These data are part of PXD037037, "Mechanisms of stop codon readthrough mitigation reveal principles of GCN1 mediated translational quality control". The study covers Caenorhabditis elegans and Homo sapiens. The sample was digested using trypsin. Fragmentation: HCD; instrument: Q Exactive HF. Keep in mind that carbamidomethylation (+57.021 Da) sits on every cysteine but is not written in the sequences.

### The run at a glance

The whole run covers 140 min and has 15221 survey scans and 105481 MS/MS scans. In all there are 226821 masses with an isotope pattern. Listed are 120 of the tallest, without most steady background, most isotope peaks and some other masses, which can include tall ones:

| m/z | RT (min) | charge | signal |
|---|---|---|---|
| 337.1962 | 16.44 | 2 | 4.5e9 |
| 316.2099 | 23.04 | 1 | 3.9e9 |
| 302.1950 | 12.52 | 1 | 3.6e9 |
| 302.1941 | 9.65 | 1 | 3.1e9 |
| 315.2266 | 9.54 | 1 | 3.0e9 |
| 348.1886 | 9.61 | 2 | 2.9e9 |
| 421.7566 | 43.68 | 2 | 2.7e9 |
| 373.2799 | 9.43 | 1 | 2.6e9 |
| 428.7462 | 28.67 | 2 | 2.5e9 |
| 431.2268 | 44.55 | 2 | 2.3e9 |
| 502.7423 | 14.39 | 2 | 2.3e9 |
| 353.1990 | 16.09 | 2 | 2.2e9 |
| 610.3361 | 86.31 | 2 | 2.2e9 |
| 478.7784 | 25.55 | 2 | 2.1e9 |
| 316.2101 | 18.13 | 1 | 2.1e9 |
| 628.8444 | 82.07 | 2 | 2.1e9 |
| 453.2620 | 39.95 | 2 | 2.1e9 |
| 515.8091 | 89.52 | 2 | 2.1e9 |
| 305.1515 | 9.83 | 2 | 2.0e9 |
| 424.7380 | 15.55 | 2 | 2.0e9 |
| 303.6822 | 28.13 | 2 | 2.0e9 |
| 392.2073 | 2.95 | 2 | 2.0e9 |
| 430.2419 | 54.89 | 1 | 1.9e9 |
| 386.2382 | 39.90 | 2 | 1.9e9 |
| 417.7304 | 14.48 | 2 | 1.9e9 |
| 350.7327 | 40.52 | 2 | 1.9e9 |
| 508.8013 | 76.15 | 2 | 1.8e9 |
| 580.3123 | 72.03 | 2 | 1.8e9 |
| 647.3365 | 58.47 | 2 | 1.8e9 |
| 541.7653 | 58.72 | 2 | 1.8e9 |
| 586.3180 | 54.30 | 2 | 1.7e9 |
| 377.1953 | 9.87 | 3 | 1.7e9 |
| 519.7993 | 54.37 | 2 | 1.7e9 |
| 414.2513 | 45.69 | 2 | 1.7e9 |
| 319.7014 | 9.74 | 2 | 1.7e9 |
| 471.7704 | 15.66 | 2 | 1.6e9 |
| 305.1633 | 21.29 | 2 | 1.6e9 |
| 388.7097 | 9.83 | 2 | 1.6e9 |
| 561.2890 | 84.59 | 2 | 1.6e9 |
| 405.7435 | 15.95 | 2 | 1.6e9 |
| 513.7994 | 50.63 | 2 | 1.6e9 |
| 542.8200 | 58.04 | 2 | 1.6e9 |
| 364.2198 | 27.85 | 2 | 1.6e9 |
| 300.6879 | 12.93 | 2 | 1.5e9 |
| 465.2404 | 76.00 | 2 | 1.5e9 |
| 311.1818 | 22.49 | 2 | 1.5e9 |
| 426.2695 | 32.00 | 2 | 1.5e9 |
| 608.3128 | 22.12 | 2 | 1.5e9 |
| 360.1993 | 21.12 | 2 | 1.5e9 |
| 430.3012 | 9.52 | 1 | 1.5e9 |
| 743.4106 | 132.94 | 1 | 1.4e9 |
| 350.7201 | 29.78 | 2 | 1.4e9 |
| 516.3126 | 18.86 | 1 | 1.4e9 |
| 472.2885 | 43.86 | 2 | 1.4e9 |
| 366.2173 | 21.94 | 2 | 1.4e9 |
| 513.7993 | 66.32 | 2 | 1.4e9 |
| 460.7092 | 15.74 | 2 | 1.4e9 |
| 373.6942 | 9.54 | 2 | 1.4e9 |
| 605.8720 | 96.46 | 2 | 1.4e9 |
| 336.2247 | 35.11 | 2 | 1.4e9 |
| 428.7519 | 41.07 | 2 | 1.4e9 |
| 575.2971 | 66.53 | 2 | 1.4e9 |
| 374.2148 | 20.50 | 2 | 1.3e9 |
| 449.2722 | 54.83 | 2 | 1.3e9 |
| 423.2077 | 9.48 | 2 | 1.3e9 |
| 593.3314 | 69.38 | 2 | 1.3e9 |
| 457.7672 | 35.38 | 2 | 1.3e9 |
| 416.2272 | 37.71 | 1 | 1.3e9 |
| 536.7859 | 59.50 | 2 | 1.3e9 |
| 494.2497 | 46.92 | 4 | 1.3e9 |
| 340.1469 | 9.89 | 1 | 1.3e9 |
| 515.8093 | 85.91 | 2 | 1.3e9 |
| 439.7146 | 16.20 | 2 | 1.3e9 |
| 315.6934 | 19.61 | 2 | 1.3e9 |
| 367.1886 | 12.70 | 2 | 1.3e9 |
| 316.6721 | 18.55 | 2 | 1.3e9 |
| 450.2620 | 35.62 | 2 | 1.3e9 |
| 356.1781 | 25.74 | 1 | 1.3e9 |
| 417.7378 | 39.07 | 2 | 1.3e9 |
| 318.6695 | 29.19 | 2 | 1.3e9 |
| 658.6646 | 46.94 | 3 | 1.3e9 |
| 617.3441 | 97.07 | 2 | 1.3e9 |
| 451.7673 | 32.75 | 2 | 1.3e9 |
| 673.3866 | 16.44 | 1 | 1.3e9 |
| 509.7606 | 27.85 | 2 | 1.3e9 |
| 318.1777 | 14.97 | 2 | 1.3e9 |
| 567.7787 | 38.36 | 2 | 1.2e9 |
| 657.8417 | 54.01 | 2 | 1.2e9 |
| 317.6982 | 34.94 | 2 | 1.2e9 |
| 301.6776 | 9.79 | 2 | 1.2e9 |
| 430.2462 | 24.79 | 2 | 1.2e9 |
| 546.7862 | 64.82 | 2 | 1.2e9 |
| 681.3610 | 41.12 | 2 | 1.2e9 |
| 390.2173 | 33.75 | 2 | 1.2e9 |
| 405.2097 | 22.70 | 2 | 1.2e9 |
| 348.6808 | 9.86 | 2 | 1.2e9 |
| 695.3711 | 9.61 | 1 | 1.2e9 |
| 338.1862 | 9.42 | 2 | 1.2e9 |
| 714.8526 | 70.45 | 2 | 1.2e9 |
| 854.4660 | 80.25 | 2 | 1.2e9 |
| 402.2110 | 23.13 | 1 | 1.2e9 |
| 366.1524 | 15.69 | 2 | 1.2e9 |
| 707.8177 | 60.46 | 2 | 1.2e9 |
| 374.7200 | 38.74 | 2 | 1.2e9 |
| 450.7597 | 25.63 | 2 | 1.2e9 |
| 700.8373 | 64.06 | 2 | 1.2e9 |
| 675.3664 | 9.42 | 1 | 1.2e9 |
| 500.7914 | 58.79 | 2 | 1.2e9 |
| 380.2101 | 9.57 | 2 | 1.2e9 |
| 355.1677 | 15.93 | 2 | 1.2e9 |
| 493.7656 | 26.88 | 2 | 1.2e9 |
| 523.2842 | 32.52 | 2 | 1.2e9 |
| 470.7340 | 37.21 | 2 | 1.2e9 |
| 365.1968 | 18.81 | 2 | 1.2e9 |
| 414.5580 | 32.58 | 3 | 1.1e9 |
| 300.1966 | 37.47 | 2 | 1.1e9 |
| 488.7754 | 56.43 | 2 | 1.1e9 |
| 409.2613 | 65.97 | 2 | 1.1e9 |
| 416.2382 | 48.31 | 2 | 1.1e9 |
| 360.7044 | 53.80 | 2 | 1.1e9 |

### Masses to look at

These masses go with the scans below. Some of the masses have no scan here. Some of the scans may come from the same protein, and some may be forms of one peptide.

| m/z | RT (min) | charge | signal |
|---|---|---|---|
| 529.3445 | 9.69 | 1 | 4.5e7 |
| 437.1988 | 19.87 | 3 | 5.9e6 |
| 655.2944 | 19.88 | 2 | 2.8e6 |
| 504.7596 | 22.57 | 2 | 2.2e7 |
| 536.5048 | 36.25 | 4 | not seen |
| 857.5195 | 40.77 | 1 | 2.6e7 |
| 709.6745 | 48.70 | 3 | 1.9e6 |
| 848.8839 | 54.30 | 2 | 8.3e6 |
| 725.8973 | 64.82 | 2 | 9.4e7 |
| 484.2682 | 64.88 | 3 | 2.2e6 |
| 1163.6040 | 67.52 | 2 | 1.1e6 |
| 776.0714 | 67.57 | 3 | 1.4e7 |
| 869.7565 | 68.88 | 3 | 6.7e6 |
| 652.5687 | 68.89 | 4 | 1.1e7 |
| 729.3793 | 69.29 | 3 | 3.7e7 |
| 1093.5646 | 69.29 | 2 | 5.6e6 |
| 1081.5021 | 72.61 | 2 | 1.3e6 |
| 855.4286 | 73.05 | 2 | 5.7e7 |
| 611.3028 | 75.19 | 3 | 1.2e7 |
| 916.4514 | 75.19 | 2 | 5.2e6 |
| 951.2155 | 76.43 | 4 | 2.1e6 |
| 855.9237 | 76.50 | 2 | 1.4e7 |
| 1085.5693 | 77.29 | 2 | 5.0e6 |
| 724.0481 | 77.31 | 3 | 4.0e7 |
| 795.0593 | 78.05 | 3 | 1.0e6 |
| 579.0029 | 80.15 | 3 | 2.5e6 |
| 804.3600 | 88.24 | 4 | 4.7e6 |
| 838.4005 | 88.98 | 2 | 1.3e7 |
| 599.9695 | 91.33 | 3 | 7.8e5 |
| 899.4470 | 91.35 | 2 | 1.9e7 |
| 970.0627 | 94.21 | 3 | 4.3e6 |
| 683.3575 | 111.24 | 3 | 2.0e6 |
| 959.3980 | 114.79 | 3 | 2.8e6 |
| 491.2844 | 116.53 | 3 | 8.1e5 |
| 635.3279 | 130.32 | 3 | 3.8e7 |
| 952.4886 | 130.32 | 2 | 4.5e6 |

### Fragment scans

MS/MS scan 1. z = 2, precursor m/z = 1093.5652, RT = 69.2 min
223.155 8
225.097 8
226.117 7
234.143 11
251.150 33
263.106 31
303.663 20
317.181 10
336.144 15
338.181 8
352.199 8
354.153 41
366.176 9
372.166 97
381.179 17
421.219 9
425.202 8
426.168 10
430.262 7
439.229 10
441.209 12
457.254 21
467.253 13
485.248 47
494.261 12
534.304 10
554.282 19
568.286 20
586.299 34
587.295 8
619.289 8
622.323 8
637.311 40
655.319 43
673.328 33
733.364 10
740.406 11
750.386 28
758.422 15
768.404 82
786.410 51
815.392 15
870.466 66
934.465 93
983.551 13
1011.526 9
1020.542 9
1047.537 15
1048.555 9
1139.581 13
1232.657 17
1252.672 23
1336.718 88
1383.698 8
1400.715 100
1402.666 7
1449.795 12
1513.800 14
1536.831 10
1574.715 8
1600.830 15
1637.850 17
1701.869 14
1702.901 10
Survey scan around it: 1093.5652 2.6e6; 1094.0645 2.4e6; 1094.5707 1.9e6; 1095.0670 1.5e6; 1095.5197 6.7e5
What it could be:
- FSHLTSLPQQLPSQQLM(ox)SK, confident, 99%
Fragment assignments:
223.155	int HL-CO
225.097	int SH
226.117	int PQ
234.143	y(2)
251.150	int HL
317.181	y(3)-CH4SO
338.181	int SHL
352.199	int HLT
354.153	b(3)-H2O
372.166	b(3)
381.179	y(3)
430.262	y(4)-CH4SO
439.229	int SHLT
441.209	int PSQQ
457.254	a(4)
485.248	b(4)
494.261	y(4)
568.286	b(5)-H2O
586.299	b(5)
622.323	y(5)
655.319	b(6)-H2O
673.328	b(6)
750.386	y(6)
758.422	a(7)
768.404	b(7)-H2O
786.410	b(7)
870.466	y(8)-CH4SO
934.465	y(8)
983.551	y(9)-CH4SO
1011.526	b(9)
1047.537	y(9)
1139.581	b(10)
1252.672	b(11)
1336.718	y(12)-CH4SO
1383.698	y(12)-NH3
1400.715	y(12)
1449.795	y(13)-CH4SO
1513.800	y(13)
1536.831	y(14)-CH4SO
1600.830	y(14)
1701.869	y(15)

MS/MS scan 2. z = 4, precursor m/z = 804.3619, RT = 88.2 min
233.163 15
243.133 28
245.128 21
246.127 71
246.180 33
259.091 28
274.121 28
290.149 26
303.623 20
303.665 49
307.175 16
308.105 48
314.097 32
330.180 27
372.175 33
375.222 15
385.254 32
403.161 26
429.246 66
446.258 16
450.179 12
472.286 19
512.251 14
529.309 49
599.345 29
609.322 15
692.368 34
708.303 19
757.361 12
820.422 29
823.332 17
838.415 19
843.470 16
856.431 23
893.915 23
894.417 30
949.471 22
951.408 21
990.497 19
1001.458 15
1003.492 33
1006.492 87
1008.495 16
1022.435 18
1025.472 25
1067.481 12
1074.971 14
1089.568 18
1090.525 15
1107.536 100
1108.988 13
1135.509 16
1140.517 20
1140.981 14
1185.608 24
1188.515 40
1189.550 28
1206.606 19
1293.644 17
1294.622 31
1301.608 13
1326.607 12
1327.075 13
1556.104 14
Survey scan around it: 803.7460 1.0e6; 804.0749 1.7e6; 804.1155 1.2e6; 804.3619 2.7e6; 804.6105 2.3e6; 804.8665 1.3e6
What it could be:
- AAFCLEELMM(ox)TNPHNHLYCQQYAEVK selected as M+1, leaning, 80%
- AAFCLEELM(ox)MTNPHNHLYCQQYAEVK selected as M+1, doubtful, 20%
Fragment assignments (top candidate):
246.180	y(2)
290.149	b(3)
375.222	y(3)
446.258	y(4)
450.179	b(4)
609.322	y(5)
893.915	y(14)^2
894.417	y(14)^2+i
1001.458	y(16)^2
1025.472	y(8)
1074.971	y(17)^2
1188.515	y(9)
1301.608	y(10)

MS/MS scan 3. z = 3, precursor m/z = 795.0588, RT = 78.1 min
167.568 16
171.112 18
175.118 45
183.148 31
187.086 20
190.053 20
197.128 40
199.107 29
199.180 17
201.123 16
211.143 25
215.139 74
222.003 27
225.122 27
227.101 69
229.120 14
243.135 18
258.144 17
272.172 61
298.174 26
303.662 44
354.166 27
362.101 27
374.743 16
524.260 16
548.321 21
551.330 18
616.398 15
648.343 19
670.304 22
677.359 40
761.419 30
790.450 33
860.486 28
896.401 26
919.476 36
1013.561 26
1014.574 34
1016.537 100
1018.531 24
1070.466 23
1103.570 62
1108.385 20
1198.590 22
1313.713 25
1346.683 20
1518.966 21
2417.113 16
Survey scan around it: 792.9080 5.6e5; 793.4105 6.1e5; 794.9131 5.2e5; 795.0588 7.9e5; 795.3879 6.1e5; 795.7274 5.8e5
What it could be:
- SSPEGKEEPEPLSPELEYIPR, fairly confident, 90%
Fragment assignments:
175.118	y(1)
272.172	y(2)
298.174	int PLS
548.321	y(4)
648.343	y(11)-H2O^2
670.304	int PEGKEE
677.359	y(5)
790.450	y(6)
919.476	y(7)
1016.537	y(8)
1070.466	b(10)
1103.570	y(9)
1313.713	y(11)

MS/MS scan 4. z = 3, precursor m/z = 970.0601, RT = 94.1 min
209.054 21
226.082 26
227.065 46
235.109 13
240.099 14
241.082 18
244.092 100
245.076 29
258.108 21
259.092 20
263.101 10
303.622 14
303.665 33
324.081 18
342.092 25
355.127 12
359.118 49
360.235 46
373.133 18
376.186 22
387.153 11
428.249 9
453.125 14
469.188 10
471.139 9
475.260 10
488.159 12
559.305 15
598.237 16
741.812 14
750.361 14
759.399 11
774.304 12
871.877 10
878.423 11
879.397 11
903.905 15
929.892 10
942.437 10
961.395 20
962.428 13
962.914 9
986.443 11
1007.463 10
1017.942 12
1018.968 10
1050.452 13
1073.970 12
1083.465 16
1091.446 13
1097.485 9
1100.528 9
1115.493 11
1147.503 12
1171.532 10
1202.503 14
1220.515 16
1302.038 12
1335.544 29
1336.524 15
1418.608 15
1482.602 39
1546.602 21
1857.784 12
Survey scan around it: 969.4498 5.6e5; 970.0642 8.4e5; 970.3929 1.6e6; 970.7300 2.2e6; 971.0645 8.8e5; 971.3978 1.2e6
What it could be:
- DQDEQEELDFLFDEEM(ox)EQM(ox)DGRK, confident, 99%
Fragment assignments:
226.082	b(2)-H2O
227.065	b(2)-NH3
244.092	b(2)
342.092	b(3)-NH3
355.127	int QDE-H2O
359.118	b(3)
360.235	y(3)
373.133	int QDE
376.186	int LDF
387.153	int EQE
471.139	b(4)-NH3
475.260	y(4)
488.159	b(4)
750.361	y(6)
879.397	y(7)
903.905	y(14)^2
961.395	y(15)^2
962.428	y(8)-CH4SO
1017.942	y(16)^2
1073.970	y(17)-NH3^2
1202.503	y(19)-NH3^2
1220.515	y(10)-CH4SO
1335.544	y(11)-CH4SO
1546.602	y(12)
1857.784	y(15)-CH4SO

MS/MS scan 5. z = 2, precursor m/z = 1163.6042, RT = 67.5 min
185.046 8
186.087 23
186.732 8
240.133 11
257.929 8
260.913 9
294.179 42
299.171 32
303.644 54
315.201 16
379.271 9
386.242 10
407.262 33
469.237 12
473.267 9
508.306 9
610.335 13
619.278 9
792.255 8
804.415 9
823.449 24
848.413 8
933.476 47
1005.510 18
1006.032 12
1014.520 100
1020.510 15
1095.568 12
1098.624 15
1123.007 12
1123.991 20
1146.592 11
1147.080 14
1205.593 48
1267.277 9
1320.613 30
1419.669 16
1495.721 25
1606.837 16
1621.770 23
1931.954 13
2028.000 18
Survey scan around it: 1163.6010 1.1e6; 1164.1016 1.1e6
What it could be:
- NALPPVLTTVN(deam)GQSPPEHSAPAK, confident, 99%
Fragment assignments:
186.087	b(2)
240.133	int APA
294.179	int PPV
299.171	b(3)
315.201	y(3)
386.242	y(4)
407.262	int LPPV
473.267	y(5)
610.335	y(6)
619.278	int PPEHSA
933.476	y(9)
1005.510	y(20)-H2O^2
1014.520	y(20)^2
1020.510	y(10)
1205.593	y(12)
1320.613	y(13)
1419.669	y(14)
1621.770	y(16)
2028.000	y(20)

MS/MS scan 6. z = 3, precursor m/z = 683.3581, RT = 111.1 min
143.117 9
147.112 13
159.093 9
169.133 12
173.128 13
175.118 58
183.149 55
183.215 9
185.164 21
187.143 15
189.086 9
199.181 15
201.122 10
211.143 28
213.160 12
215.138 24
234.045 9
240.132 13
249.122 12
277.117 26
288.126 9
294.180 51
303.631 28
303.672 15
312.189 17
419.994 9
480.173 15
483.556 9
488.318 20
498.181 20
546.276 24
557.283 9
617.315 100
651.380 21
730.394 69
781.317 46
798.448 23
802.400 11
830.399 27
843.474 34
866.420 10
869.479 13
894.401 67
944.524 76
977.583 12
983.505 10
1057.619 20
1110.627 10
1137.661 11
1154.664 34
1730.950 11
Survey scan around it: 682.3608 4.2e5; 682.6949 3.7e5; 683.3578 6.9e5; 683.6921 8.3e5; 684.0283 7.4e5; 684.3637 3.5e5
What it could be:
- KM(ox)DADGFLPITLIASFHR, confident, 99%
Fragment assignments:
175.118	y(1)
183.149	int LP-CO
187.143	int IT-CO
211.143	int LP
215.138	int IT
294.180	int PIT-H2O
312.189	int PIT
546.276	y(4)
617.315	y(5)
730.394	y(6)
781.317	b(7)
830.399	b(8)-CH4SO
843.474	y(7)
894.401	b(8)
944.524	y(8)
1057.619	y(9)
1154.664	y(10)

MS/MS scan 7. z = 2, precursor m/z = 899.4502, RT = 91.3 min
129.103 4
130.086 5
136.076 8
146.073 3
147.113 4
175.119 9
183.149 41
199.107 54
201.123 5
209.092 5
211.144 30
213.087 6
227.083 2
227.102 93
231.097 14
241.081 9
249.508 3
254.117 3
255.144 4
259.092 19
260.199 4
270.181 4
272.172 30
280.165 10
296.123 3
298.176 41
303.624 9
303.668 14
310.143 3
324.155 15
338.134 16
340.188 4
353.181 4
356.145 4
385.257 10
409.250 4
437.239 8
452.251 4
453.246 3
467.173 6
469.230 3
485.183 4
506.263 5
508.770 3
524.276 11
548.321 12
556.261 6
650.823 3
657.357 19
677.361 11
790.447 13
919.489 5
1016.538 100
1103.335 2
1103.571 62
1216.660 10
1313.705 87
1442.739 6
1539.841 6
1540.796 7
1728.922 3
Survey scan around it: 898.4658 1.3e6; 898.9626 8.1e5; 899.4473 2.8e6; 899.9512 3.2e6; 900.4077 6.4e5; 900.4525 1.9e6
Compared with scan 3, the neutral mass is about 585.27 Da lighter. Shared peaks include that scan's y(2), y(4), y(5), y(6), y(7), y(8), y(9) and y(11).
What it could be:
- EEPEPLSPELEYIPR, confident, 99%
Fragment assignments:
136.076	imm. Y
175.119	y(1)
183.149	int PL-CO
199.107	int EP-CO
201.123	int LS
209.092	int EP-H2O
211.144	int PL
227.102	int EP
231.097	a(2)
241.081	b(2)-H2O
255.144	y(2)-NH3
259.092	b(2)
272.172	y(2)
280.165	int PLS-H2O
298.176	int PLS
324.155	int PEP
338.134	b(3)-H2O
340.188	int EPL
356.145	b(3)
385.257	y(3)
437.239	int PEPL
467.173	b(4)-H2O
469.230	int PELE
485.183	b(4)
508.770	y(8)^2
548.321	y(4)
657.357	y(11)^2
677.361	y(5)
790.447	y(6)
919.489	y(7)
1016.538	y(8)
1103.571	y(9)
1216.660	y(10)
1313.705	y(11)
1442.739	y(12)

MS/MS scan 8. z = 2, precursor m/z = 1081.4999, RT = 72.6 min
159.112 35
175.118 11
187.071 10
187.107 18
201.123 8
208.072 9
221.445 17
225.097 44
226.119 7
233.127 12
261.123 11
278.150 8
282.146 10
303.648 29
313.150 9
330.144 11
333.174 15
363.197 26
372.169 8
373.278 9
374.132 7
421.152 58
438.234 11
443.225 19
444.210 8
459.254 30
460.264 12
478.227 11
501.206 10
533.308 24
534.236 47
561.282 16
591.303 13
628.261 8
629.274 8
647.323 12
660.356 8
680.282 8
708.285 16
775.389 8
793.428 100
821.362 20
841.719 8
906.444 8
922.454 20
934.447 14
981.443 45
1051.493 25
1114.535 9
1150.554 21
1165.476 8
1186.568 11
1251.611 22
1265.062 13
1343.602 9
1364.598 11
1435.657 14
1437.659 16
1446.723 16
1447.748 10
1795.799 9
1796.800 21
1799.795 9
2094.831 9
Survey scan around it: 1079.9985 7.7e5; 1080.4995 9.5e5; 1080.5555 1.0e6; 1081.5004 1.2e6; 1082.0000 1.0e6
What it could be:
- LSPPSSSAASSYSFSDLN(deam)STR, leaning, 70%
Fragment assignments:
175.118	y(1)
201.123	b(2)
363.197	y(3)
478.227	y(4)
591.303	y(5)
981.443	y(19)^2
1364.598	y(12)
1435.657	y(13)
1799.795	b(18)

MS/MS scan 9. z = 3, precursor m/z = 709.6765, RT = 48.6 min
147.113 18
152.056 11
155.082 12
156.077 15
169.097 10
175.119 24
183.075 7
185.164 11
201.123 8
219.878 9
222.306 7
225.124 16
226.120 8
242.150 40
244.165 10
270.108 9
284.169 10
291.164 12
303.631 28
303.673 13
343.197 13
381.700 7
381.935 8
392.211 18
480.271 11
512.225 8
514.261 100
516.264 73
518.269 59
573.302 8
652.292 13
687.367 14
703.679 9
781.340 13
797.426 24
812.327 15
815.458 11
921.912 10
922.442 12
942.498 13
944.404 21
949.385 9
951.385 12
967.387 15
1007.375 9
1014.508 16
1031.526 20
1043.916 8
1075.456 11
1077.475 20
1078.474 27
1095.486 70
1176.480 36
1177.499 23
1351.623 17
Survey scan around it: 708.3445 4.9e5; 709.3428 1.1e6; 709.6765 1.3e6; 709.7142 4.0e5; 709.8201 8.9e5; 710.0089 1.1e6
What it could be:
- RLEDFRVDPPMGEEGNHK selected as M+1, tentative, 60%
Fragment assignments:
147.113	y(1)
284.169	y(2)
514.261	b(4)
516.264	b(8)^2
518.269	int DFRV
921.912	b(16)^2
1014.508	b(8)-NH3
1031.526	b(8)
1077.475	y(10)-H2O
1078.474	y(10)-NH3
1095.486	y(10)

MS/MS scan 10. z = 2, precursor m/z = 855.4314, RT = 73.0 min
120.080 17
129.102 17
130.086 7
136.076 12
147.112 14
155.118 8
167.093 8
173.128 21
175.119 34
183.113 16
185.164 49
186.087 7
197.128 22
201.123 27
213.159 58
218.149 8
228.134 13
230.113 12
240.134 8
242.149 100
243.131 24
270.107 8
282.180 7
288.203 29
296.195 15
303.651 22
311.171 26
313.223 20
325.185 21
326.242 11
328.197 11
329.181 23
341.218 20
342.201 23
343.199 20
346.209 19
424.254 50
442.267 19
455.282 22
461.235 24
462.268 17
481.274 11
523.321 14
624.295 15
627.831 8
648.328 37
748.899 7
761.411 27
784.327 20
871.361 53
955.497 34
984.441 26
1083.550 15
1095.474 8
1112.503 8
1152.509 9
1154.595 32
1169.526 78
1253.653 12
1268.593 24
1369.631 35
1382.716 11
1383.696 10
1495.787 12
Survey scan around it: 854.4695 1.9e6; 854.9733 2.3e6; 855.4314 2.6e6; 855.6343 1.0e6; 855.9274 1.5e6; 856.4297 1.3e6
What it could be:
- GALVTVGQLSCYDQAK, confident, 99%
Fragment assignments:
129.102	y(1)-H2O
130.086	y(1)-NH3
136.076	imm. Y
147.112	y(1)
185.164	int LV-CO
186.087	int GQ
201.123	y(2)-NH3
213.159	int LV
218.149	y(2)
242.149	b(3)
313.223	a(4)
328.197	y(3)-H2O
329.181	y(3)-NH3
341.218	b(4)
346.209	y(3)
424.254	b(5)-H2O
442.267	b(5)
461.235	y(4)
523.321	b(6)-H2O
624.295	y(5)
784.327	y(6)
871.361	y(7)
984.441	y(8)
1095.474	y(9)-NH3
1112.503	y(9)
1152.509	y(10)-NH3
1169.526	y(10)
1268.593	y(11)
1369.631	y(12)

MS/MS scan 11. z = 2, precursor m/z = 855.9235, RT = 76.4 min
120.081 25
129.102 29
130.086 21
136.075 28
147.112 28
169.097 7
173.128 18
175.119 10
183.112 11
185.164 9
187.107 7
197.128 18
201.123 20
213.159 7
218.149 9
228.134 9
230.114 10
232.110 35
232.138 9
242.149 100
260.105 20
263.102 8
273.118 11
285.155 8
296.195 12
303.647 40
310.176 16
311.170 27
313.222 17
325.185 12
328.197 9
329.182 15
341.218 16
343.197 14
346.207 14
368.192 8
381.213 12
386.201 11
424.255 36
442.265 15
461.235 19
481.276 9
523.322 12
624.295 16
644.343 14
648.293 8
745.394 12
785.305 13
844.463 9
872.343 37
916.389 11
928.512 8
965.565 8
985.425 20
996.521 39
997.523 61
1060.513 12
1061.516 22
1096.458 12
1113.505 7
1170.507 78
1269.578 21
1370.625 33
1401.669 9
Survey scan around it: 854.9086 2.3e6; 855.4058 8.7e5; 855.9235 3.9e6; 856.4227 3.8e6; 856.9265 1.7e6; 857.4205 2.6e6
What it could be: not identified

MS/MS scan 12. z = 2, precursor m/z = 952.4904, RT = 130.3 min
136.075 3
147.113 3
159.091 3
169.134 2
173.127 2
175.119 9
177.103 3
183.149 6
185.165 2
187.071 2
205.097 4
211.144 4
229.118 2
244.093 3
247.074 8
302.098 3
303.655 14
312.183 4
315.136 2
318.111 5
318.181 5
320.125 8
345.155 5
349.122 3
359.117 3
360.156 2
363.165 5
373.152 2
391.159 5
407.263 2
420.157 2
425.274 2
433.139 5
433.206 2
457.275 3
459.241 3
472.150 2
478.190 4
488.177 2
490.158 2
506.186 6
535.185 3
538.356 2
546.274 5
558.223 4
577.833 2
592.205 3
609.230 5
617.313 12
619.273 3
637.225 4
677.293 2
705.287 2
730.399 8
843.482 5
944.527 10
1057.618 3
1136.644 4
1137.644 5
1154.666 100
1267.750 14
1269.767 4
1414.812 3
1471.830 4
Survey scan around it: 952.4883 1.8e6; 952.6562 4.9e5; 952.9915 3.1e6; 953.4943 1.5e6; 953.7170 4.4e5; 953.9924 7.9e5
Relative to scan 6, the neutral mass is about 144.09 Da lighter. The peaks in common include scan 6's y(1), y(4), y(5), y(6), y(7), y(8), y(9) and y(10). Moved by the same mass: that scan's b(7) to 637.225 (b(6) here).
What it could be:
- MDADGFLPITLIASFHR, confident, 99%
Fragment assignments:
175.119	y(1)
177.103	int GF-CO
183.149	int LP-CO
187.071	int DA
205.097	int GF
211.144	int LP
244.093	int ADG
247.074	b(2)
302.098	int DAD
312.183	y(2)
318.111	b(3)
318.181	int GFL
320.125	int DGF
359.117	int DADG
391.159	int ADGF
425.274	int LPIT
433.139	b(4)
433.206	int DGFL
459.241	y(3)
472.150	b(5)-H2O
490.158	b(5)
538.356	int PITLI
546.274	y(4)
577.833	y(10)^2
609.230	a(6)
617.313	y(5)
637.225	b(6)
730.399	y(6)
843.482	y(7)
944.527	y(8)
1057.618	y(9)
1136.644	y(10)-H2O
1137.644	y(10)-NH3
1154.666	y(10)
1267.750	y(11)
1414.812	y(12)
1471.830	y(13)

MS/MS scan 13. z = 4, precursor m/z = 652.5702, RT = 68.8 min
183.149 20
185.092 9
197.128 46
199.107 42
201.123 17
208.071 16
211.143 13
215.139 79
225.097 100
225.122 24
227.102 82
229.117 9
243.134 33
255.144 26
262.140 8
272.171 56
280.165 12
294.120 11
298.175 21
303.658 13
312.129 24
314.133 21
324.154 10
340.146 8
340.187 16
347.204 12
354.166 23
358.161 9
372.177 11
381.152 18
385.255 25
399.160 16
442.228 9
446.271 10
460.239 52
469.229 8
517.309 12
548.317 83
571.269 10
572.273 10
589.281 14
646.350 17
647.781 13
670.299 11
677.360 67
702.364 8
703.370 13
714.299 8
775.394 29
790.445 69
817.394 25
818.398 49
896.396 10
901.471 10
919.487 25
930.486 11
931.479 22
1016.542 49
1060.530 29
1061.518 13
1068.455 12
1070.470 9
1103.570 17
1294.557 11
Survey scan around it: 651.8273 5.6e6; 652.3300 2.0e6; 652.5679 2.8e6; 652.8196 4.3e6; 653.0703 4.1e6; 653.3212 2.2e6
Against scan 3, the neutral mass is about 224.10 Da heavier. Shared peaks include scan 3's y(2), y(4), y(5), y(6), y(7), y(8) and y(9). Moved by the same mass: that scan's b(10) to 1294.557 (b(12) here).
What it could be:
- SHSSPEGKEEPEPLSPELEYIPR, confident, 99%
Fragment assignments:
183.149	int PL-CO
185.092	int SP
199.107	int PE-CO
201.123	int LS
211.143	int PL
215.139	int EL-CO
225.097	b(2)
225.122	int EL-H2O
227.102	int PE
243.134	int EL
255.144	y(2)-NH3
272.171	y(2)
280.165	int PLS-H2O
294.120	b(3)-H2O
298.175	int PLS
312.129	b(3)
314.133	int SPE
324.154	int PEP
340.187	int EPL
354.166	int ELE-H2O
372.177	int ELE
381.152	b(4)-H2O
385.255	y(3)
399.160	b(4)
469.229	int PELE
548.317	y(4)
647.781	b(12)^2
670.299	int PEGKEE
677.360	y(5)
790.445	y(6)
901.471	y(7)-H2O
919.487	y(7)
1016.542	y(8)
1068.455	b(10)
1103.570	y(9)
1294.557	b(12)

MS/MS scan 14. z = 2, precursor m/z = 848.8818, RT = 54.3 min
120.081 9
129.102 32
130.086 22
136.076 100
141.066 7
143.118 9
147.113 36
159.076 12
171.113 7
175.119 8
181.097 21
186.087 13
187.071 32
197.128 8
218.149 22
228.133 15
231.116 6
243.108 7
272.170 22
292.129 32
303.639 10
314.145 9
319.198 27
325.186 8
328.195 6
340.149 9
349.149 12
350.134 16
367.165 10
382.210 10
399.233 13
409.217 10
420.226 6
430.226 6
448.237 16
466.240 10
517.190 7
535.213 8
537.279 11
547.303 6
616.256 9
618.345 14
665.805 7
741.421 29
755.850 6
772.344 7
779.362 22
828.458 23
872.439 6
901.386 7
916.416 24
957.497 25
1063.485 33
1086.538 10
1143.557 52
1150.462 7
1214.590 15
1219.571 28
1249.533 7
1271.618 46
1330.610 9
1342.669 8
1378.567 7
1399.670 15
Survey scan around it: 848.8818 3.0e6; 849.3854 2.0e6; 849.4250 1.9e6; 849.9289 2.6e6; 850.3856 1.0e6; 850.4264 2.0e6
What it could be: no peptide assigned

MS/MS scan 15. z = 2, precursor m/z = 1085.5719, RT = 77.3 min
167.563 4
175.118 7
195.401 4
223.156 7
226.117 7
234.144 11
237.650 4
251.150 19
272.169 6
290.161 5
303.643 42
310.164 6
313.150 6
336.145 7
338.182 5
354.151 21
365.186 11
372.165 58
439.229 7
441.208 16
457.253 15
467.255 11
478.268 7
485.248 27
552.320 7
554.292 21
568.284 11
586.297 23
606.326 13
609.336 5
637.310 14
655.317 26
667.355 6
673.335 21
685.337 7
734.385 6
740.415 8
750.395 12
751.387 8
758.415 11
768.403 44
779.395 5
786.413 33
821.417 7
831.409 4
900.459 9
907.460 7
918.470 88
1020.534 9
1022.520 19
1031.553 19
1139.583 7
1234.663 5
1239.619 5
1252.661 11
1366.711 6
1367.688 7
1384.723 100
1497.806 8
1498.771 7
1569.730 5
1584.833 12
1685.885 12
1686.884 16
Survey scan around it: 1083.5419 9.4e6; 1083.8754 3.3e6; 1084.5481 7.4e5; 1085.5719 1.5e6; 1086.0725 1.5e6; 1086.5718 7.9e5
Relative to scan 1, this peptide measures about 15.99 Da lighter. Recurring here: scan 1's b(3), b(4), b(5), b(6), b(7), b(10), b(11) and y(2). Shifted by that mass: that scan's y(3) to 365.186, y(4) to 478.268, y(5) to 606.326, y(6) to 734.385, y(8) to 918.470.
What it could be:
- FSHLTSLPQQLPSQQLMSK, confident, 99%
Fragment assignments:
223.156	int HL-CO
226.117	int PQ
234.144	y(2)
251.150	int HL
313.150	int PSQ
338.182	int SHL
354.151	b(3)-H2O
365.186	y(3)
372.165	b(3)
439.229	int SHLT
441.208	int PSQQ
457.253	a(4)
478.268	y(4)
485.248	b(4)
554.292	int PSQQL
568.284	b(5)-H2O
586.297	b(5)
606.326	y(5)
655.317	b(6)-H2O
673.335	b(6)
734.385	y(6)
758.415	a(7)
768.403	b(7)-H2O
786.413	b(7)
821.417	y(7)
900.459	y(8)-H2O
918.470	y(8)
1031.553	y(9)
1139.583	b(10)
1234.663	b(11)-H2O
1252.661	b(11)
1366.711	y(12)-H2O
1367.688	y(12)-NH3
1384.723	y(12)
1497.806	y(13)
1584.833	y(14)
1685.885	y(15)
1686.884	y(15)+i

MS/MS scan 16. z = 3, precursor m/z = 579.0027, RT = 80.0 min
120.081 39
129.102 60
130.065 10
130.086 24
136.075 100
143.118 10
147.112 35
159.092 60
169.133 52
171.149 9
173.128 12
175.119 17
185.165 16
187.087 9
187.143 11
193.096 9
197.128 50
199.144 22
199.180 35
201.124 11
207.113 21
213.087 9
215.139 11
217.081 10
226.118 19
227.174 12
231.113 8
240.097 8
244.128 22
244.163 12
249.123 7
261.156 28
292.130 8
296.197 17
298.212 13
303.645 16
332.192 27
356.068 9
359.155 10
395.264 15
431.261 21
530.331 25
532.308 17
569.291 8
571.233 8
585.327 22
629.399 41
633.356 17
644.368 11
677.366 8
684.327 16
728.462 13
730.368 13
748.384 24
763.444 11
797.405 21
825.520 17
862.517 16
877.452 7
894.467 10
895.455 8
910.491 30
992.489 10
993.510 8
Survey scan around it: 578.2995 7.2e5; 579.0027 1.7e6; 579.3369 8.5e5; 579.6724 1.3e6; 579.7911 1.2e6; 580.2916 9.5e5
What it could be:
- LLDKDPDLPVVVVANK, confident, 99%
Fragment assignments:
129.102	y(1)-H2O
130.086	y(1)-NH3
147.112	y(1)
199.180	a(2)
227.174	b(2)
244.128	y(2)-NH3
261.156	y(2)
296.197	int PVV
298.212	int VVV
332.192	y(3)
359.155	int DKD
395.264	int PVVV
431.261	y(4)
530.331	y(5)
585.327	b(5)
629.399	y(6)
633.356	y(12)^2
644.368	b(12)-NH3^2
728.462	y(7)
797.405	b(7)
825.520	y(8)
910.491	b(8)

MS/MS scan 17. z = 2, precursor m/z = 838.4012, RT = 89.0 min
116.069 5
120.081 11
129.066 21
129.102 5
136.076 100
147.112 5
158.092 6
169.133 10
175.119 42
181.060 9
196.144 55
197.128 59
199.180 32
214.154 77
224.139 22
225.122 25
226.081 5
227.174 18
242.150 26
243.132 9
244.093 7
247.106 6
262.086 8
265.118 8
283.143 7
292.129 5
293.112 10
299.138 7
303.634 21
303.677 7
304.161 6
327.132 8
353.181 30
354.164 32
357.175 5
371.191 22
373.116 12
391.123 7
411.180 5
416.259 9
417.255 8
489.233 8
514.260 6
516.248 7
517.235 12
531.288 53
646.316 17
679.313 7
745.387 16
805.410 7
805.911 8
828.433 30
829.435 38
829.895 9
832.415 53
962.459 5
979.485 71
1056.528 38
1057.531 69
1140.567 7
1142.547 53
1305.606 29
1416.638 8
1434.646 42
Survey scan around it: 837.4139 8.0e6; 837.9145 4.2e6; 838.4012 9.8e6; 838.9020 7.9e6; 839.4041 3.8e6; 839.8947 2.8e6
What it could be:
- QIEYYFSVDNLER, confident, 99%
Fragment assignments:
120.081	imm. F
136.076	imm. Y
158.092	y(1)-NH3
175.119	y(1)
214.154	a(2)
224.139	b(2)-H2O
225.122	b(2)-NH3
242.150	b(2)
243.132	int IE
265.118	int EY-CO
293.112	int EY
299.138	int YY-CO
304.161	y(2)
327.132	int YY
353.181	b(3)-H2O
354.164	b(3)-NH3
357.175	int NLE
371.191	b(3)
514.260	y(4)-NH3
516.248	b(4)-H2O
531.288	y(4)
646.316	y(5)
679.313	b(5)-H2O
745.387	y(6)
829.895	prec-NH3^2
832.415	y(7)
962.459	y(8)-NH3
979.485	y(8)
1142.547	y(9)
1305.606	y(10)
1416.638	y(11)-H2O
1434.646	y(11)

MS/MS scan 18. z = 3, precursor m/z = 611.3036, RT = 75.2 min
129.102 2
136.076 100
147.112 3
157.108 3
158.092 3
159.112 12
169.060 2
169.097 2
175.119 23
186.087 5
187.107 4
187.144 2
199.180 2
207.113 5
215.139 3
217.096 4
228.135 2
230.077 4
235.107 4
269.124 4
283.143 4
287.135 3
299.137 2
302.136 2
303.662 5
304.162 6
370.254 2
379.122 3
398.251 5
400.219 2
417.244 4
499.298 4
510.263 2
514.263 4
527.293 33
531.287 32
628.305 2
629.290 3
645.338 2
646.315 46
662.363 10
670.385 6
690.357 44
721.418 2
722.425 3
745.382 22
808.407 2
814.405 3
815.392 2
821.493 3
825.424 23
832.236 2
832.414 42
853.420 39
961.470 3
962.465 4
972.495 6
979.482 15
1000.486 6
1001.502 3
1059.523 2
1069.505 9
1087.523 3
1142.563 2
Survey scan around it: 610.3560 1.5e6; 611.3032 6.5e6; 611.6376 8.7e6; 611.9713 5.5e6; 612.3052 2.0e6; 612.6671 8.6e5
Against scan 17, this peptide measures about 156.10 Da heavier. The peaks in common include scan 17's y(1), y(2), y(4), y(5), y(6), y(7) and y(8). Moved by the same mass: that scan's b(2) to 398.251 (b(3) here), b(3) to 527.293 (b(4) here).
What it could be:
- RQIEYYFSVDNLER, confident, 99%
Fragment assignments:
136.076	imm. Y
157.108	y(1)-H2O
158.092	y(1)-NH3
159.112	int SV-CO
169.097	int SV-H2O
175.119	y(1)
187.107	int SV
207.113	int FS-CO
217.096	int FS-H2O
228.135	int NL
230.077	int DN
235.107	int FS
287.135	y(2)-NH3
302.136	int SVD
304.162	y(2)
370.254	a(3)
398.251	b(3)
400.219	y(3)-NH3
417.244	y(3)
499.298	a(4)
510.263	b(4)-NH3
514.263	y(4)-NH3
527.293	b(4)
531.287	y(4)
628.305	y(5)-H2O
629.290	y(5)-NH3
646.315	y(5)
662.363	a(5)
690.357	b(5)
745.382	y(6)
814.405	y(7)-H2O
815.392	y(7)-NH3
825.424	a(6)
832.414	y(7)
853.420	b(6)
961.470	y(8)-H2O
962.465	y(8)-NH3
972.495	a(7)
979.482	y(8)
1000.486	b(7)
1059.523	a(8)
1069.505	b(8)-H2O
1087.523	b(8)

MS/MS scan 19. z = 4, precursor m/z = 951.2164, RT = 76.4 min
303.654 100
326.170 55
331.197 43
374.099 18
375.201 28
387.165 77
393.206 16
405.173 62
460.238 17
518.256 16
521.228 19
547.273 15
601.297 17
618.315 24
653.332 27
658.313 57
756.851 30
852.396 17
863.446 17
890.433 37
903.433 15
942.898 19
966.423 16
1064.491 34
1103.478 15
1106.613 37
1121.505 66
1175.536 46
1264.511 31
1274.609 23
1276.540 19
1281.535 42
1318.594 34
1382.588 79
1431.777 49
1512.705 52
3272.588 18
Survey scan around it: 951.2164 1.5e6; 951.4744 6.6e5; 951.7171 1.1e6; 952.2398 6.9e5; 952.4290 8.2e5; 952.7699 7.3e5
What it could be:
- IEPSTVVPAQTPWDKPREFQITCGPDSFATDPSK, tentative, 60%
Fragment assignments:
331.197	y(3)
387.165	int EFQ-H2O
405.173	int EFQ
547.273	y(5)
618.315	y(6)
852.396	y(8)
1064.491	y(10)
1121.505	y(11)
1264.511	y(12)-NH3
1281.535	y(12)
1382.588	y(13)

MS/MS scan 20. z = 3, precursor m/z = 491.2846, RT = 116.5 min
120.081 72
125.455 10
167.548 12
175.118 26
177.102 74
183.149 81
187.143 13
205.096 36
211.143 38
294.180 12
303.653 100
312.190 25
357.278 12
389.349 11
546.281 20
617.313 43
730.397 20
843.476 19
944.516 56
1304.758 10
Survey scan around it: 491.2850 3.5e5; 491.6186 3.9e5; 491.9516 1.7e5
Compared with scan 12, the neutral mass is about 432.13 Da lighter. The peaks in common include scan 12's y(1), y(4), y(5), y(6) and y(7). Shifted by that mass: scan 12's b(6) to 205.096 (b(2) here).
What it could be:
- GFLPITLIASFHR, confident, 99%
Fragment assignments:
120.081	imm. F
175.118	y(1)
177.102	a(2)
183.149	int LP-CO
205.096	b(2)
211.143	int LP
294.180	int PIT-H2O
312.190	int PIT
546.281	y(4)
617.313	y(5)
730.397	y(6)
843.476	y(7)

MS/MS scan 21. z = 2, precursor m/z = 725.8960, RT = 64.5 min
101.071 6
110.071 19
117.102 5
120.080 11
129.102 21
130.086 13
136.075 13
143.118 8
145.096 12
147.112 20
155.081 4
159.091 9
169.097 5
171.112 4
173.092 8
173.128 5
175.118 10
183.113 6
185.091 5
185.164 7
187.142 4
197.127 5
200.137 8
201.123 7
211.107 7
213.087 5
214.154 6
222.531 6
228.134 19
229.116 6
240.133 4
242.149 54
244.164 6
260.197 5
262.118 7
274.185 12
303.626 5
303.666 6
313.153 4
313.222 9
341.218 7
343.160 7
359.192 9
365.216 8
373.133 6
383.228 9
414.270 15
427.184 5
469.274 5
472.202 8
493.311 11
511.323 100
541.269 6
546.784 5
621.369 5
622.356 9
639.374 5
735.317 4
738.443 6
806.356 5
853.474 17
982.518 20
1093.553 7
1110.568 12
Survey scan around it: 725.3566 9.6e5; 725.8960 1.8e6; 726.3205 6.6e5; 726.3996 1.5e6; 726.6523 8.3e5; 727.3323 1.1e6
What it could be:
- AGIVQEDVQPPGLK, confident, 99%
Fragment assignments:
101.071	a(2)
129.102	y(1)-H2O
130.086	y(1)-NH3
143.118	int GI-CO
147.112	y(1)
155.081	int PG
171.112	int GI
200.137	int VQ-CO
214.154	a(3)
228.134	int VQ
242.149	b(3)
260.197	y(2)
313.222	a(4)
341.218	b(4)
343.160	int DVQ
365.216	int PPGL
373.133	int QED
414.270	y(4)
469.274	b(5)
472.202	int VQED
511.323	y(5)
546.784	y(10)-H2O^2
622.356	y(6)-NH3
639.374	y(6)
738.443	y(7)
853.474	y(8)
982.518	y(9)
1093.553	y(10)-NH3
1110.568	y(10)

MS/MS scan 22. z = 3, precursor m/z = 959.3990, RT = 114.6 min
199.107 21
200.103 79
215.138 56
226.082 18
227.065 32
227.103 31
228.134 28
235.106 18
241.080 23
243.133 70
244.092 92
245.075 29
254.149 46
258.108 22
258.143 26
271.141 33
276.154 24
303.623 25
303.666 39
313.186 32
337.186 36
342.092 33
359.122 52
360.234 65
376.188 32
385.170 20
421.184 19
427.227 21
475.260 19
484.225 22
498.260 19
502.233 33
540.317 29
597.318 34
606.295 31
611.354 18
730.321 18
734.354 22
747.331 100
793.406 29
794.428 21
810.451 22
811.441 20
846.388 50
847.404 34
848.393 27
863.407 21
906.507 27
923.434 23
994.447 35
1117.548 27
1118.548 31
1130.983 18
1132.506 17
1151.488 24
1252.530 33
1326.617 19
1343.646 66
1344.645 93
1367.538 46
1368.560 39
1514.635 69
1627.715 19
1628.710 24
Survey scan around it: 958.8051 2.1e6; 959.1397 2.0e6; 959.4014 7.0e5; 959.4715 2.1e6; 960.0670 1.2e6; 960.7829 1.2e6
Relative to scan 4, the neutral mass is about 31.98 Da lighter. The peaks in common include scan 4's b(2), b(3), y(3) and y(4). Moved by the same mass: that scan's y(12) to 1514.635.
What it could be:
- DQDEQEELDFLFDEEMEQMDGRK, confident, 99%
Fragment assignments:
226.082	b(2)-H2O
227.065	b(2)-NH3
244.092	b(2)
342.092	b(3)-NH3
359.122	b(3)
360.234	y(3)
376.188	int LDF
475.260	y(4)
606.295	y(5)
734.354	y(6)
846.388	y(7)-NH3
863.407	y(7)
994.447	y(8)
1130.983	y(18)^2
1252.530	y(10)
1367.538	y(11)
1514.635	y(12)
1627.715	y(13)
1628.710	y(13)+i

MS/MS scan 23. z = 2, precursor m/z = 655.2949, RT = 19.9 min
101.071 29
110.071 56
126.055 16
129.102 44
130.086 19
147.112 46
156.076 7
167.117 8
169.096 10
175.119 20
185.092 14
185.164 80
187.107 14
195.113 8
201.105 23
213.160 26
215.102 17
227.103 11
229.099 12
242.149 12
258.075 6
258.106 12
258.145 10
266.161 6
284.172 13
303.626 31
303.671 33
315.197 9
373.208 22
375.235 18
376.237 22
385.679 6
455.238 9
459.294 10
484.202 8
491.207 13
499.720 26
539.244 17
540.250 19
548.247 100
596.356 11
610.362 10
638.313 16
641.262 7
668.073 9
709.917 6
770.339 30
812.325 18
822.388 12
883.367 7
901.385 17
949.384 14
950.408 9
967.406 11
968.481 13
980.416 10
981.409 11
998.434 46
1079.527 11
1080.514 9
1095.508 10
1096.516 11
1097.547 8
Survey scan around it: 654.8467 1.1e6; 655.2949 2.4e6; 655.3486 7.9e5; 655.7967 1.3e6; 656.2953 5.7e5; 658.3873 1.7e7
What it could be:
- VDPPMGEEGNHK, confident, 99%
Fragment assignments:
110.071	imm. H
129.102	y(1)-H2O
130.086	y(1)-NH3
147.112	y(1)
167.117	int PP-CO
187.107	a(2)
195.113	int PP
201.105	int PM-CO
215.102	b(2)
229.099	int PM
266.161	y(2)-H2O
284.172	y(2)
385.679	y(7)^2
455.238	y(4)
491.207	y(9)-NH3^2
499.720	y(9)^2
539.244	y(10)-H2O^2
540.250	b(5)
548.247	y(10)^2
641.262	int PPMGEE
770.339	y(7)
883.367	y(8)-H2O
901.385	y(8)
980.416	y(9)-H2O
981.409	y(9)-NH3
998.434	y(9)
1095.508	y(10)
1096.516	y(10)+i

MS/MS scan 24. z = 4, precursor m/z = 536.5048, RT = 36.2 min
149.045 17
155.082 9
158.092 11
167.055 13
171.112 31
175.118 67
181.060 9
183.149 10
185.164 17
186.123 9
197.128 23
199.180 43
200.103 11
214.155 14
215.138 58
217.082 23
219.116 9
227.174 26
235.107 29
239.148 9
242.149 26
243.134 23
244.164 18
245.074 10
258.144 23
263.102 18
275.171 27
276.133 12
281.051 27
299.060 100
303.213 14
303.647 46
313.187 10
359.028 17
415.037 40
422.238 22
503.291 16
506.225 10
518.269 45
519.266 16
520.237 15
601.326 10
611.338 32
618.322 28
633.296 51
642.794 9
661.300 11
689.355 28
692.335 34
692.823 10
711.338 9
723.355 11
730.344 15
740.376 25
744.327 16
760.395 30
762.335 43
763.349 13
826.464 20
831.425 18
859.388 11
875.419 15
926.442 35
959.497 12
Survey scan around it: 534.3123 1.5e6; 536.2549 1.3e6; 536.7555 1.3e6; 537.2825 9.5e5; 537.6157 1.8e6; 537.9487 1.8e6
What it could be:
- LEDFRVDPPM(ox)GEEGNHKR selected as M+1, fairly confident, 90%
Fragment assignments:
158.092	y(1)-NH3
175.118	y(1)
215.138	a(2)
243.134	b(2)
303.213	y(2)
518.269	int DFRV
611.338	y(5)
723.355	y(6)-NH3
740.376	y(6)
760.395	b(6)
875.419	b(7)
926.442	y(8)

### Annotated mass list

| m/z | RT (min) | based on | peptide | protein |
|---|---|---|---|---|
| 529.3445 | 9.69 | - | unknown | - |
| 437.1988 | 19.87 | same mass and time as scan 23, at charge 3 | VDPPMGEEGNHK | LARP1 |
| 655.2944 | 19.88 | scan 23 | VDPPMGEEGNHK | LARP1 |
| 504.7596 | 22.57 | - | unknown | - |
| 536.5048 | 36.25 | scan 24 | LEDFRVDPPM(ox)GEEGNHKR selected as M+1 | LARP1 |
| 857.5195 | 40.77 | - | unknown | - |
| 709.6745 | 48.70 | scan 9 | RLEDFRVDPPMGEEGNHK selected as M+1 (uncertain) | LARP1, if the peptide is right |
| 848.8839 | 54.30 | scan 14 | unknown | - |
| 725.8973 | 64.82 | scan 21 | AGIVQEDVQPPGLK | SMIM20 |
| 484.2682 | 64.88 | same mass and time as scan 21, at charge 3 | AGIVQEDVQPPGLK | SMIM20 |
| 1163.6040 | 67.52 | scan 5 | NALPPVLTTVN(deam)GQSPPEHSAPAK | LARP1 |
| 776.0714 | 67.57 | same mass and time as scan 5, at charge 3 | NALPPVLTTVN(deam)GQSPPEHSAPAK | LARP1 |
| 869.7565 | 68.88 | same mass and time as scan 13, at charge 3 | SHSSPEGKEEPEPLSPELEYIPR | PNKD |
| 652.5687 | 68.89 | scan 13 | SHSSPEGKEEPEPLSPELEYIPR | PNKD |
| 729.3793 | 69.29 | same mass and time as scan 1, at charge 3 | FSHLTSLPQQLPSQQLM(ox)SK | LARP1 |
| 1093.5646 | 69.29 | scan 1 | FSHLTSLPQQLPSQQLM(ox)SK | LARP1 |
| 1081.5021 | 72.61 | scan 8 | LSPPSSSAASSYSFSDLN(deam)STR (uncertain) | EMD, if the peptide is right |
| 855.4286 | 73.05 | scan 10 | GALVTVGQLSCYDQAK | SLC25A10 |
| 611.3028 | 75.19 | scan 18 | RQIEYYFSVDNLER | LARP1 |
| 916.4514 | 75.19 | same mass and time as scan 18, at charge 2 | RQIEYYFSVDNLER | LARP1 |
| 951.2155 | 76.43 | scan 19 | IEPSTVVPAQTPWDKPREFQITCGPDSFATDPSK (uncertain) | PITRM1, if the peptide is right |
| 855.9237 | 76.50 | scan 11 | unknown | - |
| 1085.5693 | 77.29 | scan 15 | FSHLTSLPQQLPSQQLMSK | LARP1 |
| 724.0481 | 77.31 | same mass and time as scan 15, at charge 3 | FSHLTSLPQQLPSQQLMSK | LARP1 |
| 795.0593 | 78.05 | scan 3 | SSPEGKEEPEPLSPELEYIPR | PNKD |
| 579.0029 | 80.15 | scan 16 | LLDKDPDLPVVVVANK | ARL10 |
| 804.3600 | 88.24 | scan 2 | AAFCLEELMM(ox)TNPHNHLYCQQYAEVK selected as M+1 (site uncertain) | EMC2 |
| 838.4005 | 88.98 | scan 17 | QIEYYFSVDNLER | LARP1 |
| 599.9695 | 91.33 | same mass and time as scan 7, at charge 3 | EEPEPLSPELEYIPR | PNKD |
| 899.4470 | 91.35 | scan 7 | EEPEPLSPELEYIPR | PNKD |
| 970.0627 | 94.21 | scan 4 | DQDEQEELDFLFDEEM(ox)EQM(ox)DGRK | LARP1 |
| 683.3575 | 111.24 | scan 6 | KM(ox)DADGFLPITLIASFHR | LARP1 |
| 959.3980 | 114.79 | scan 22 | DQDEQEELDFLFDEEMEQMDGRK | LARP1 |
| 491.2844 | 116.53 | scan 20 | GFLPITLIASFHR | LARP1 |
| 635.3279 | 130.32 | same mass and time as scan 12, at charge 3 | MDADGFLPITLIASFHR | LARP1 |
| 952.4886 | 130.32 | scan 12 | MDADGFLPITLIASFHR | LARP1 |

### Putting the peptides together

- Scans 1, 4, 5, 6, 12, 15, 17, 18, 20, 22, 23 and 24: 10 peptides of La-related protein 1 (LARP1, Q6PKG0, Homo sapiens). These scans cover residues 130-152, 409-422, 429-446, 579-620 and 1021-1038 of its 1096 residues. Scan 9 may belong here too.
- Scans 3, 7 and 13: 3 peptides of Probable thioesterase PNKD (PNKD, Q8N490, Homo sapiens). These scans cover residues 43-65 of its 385 residues.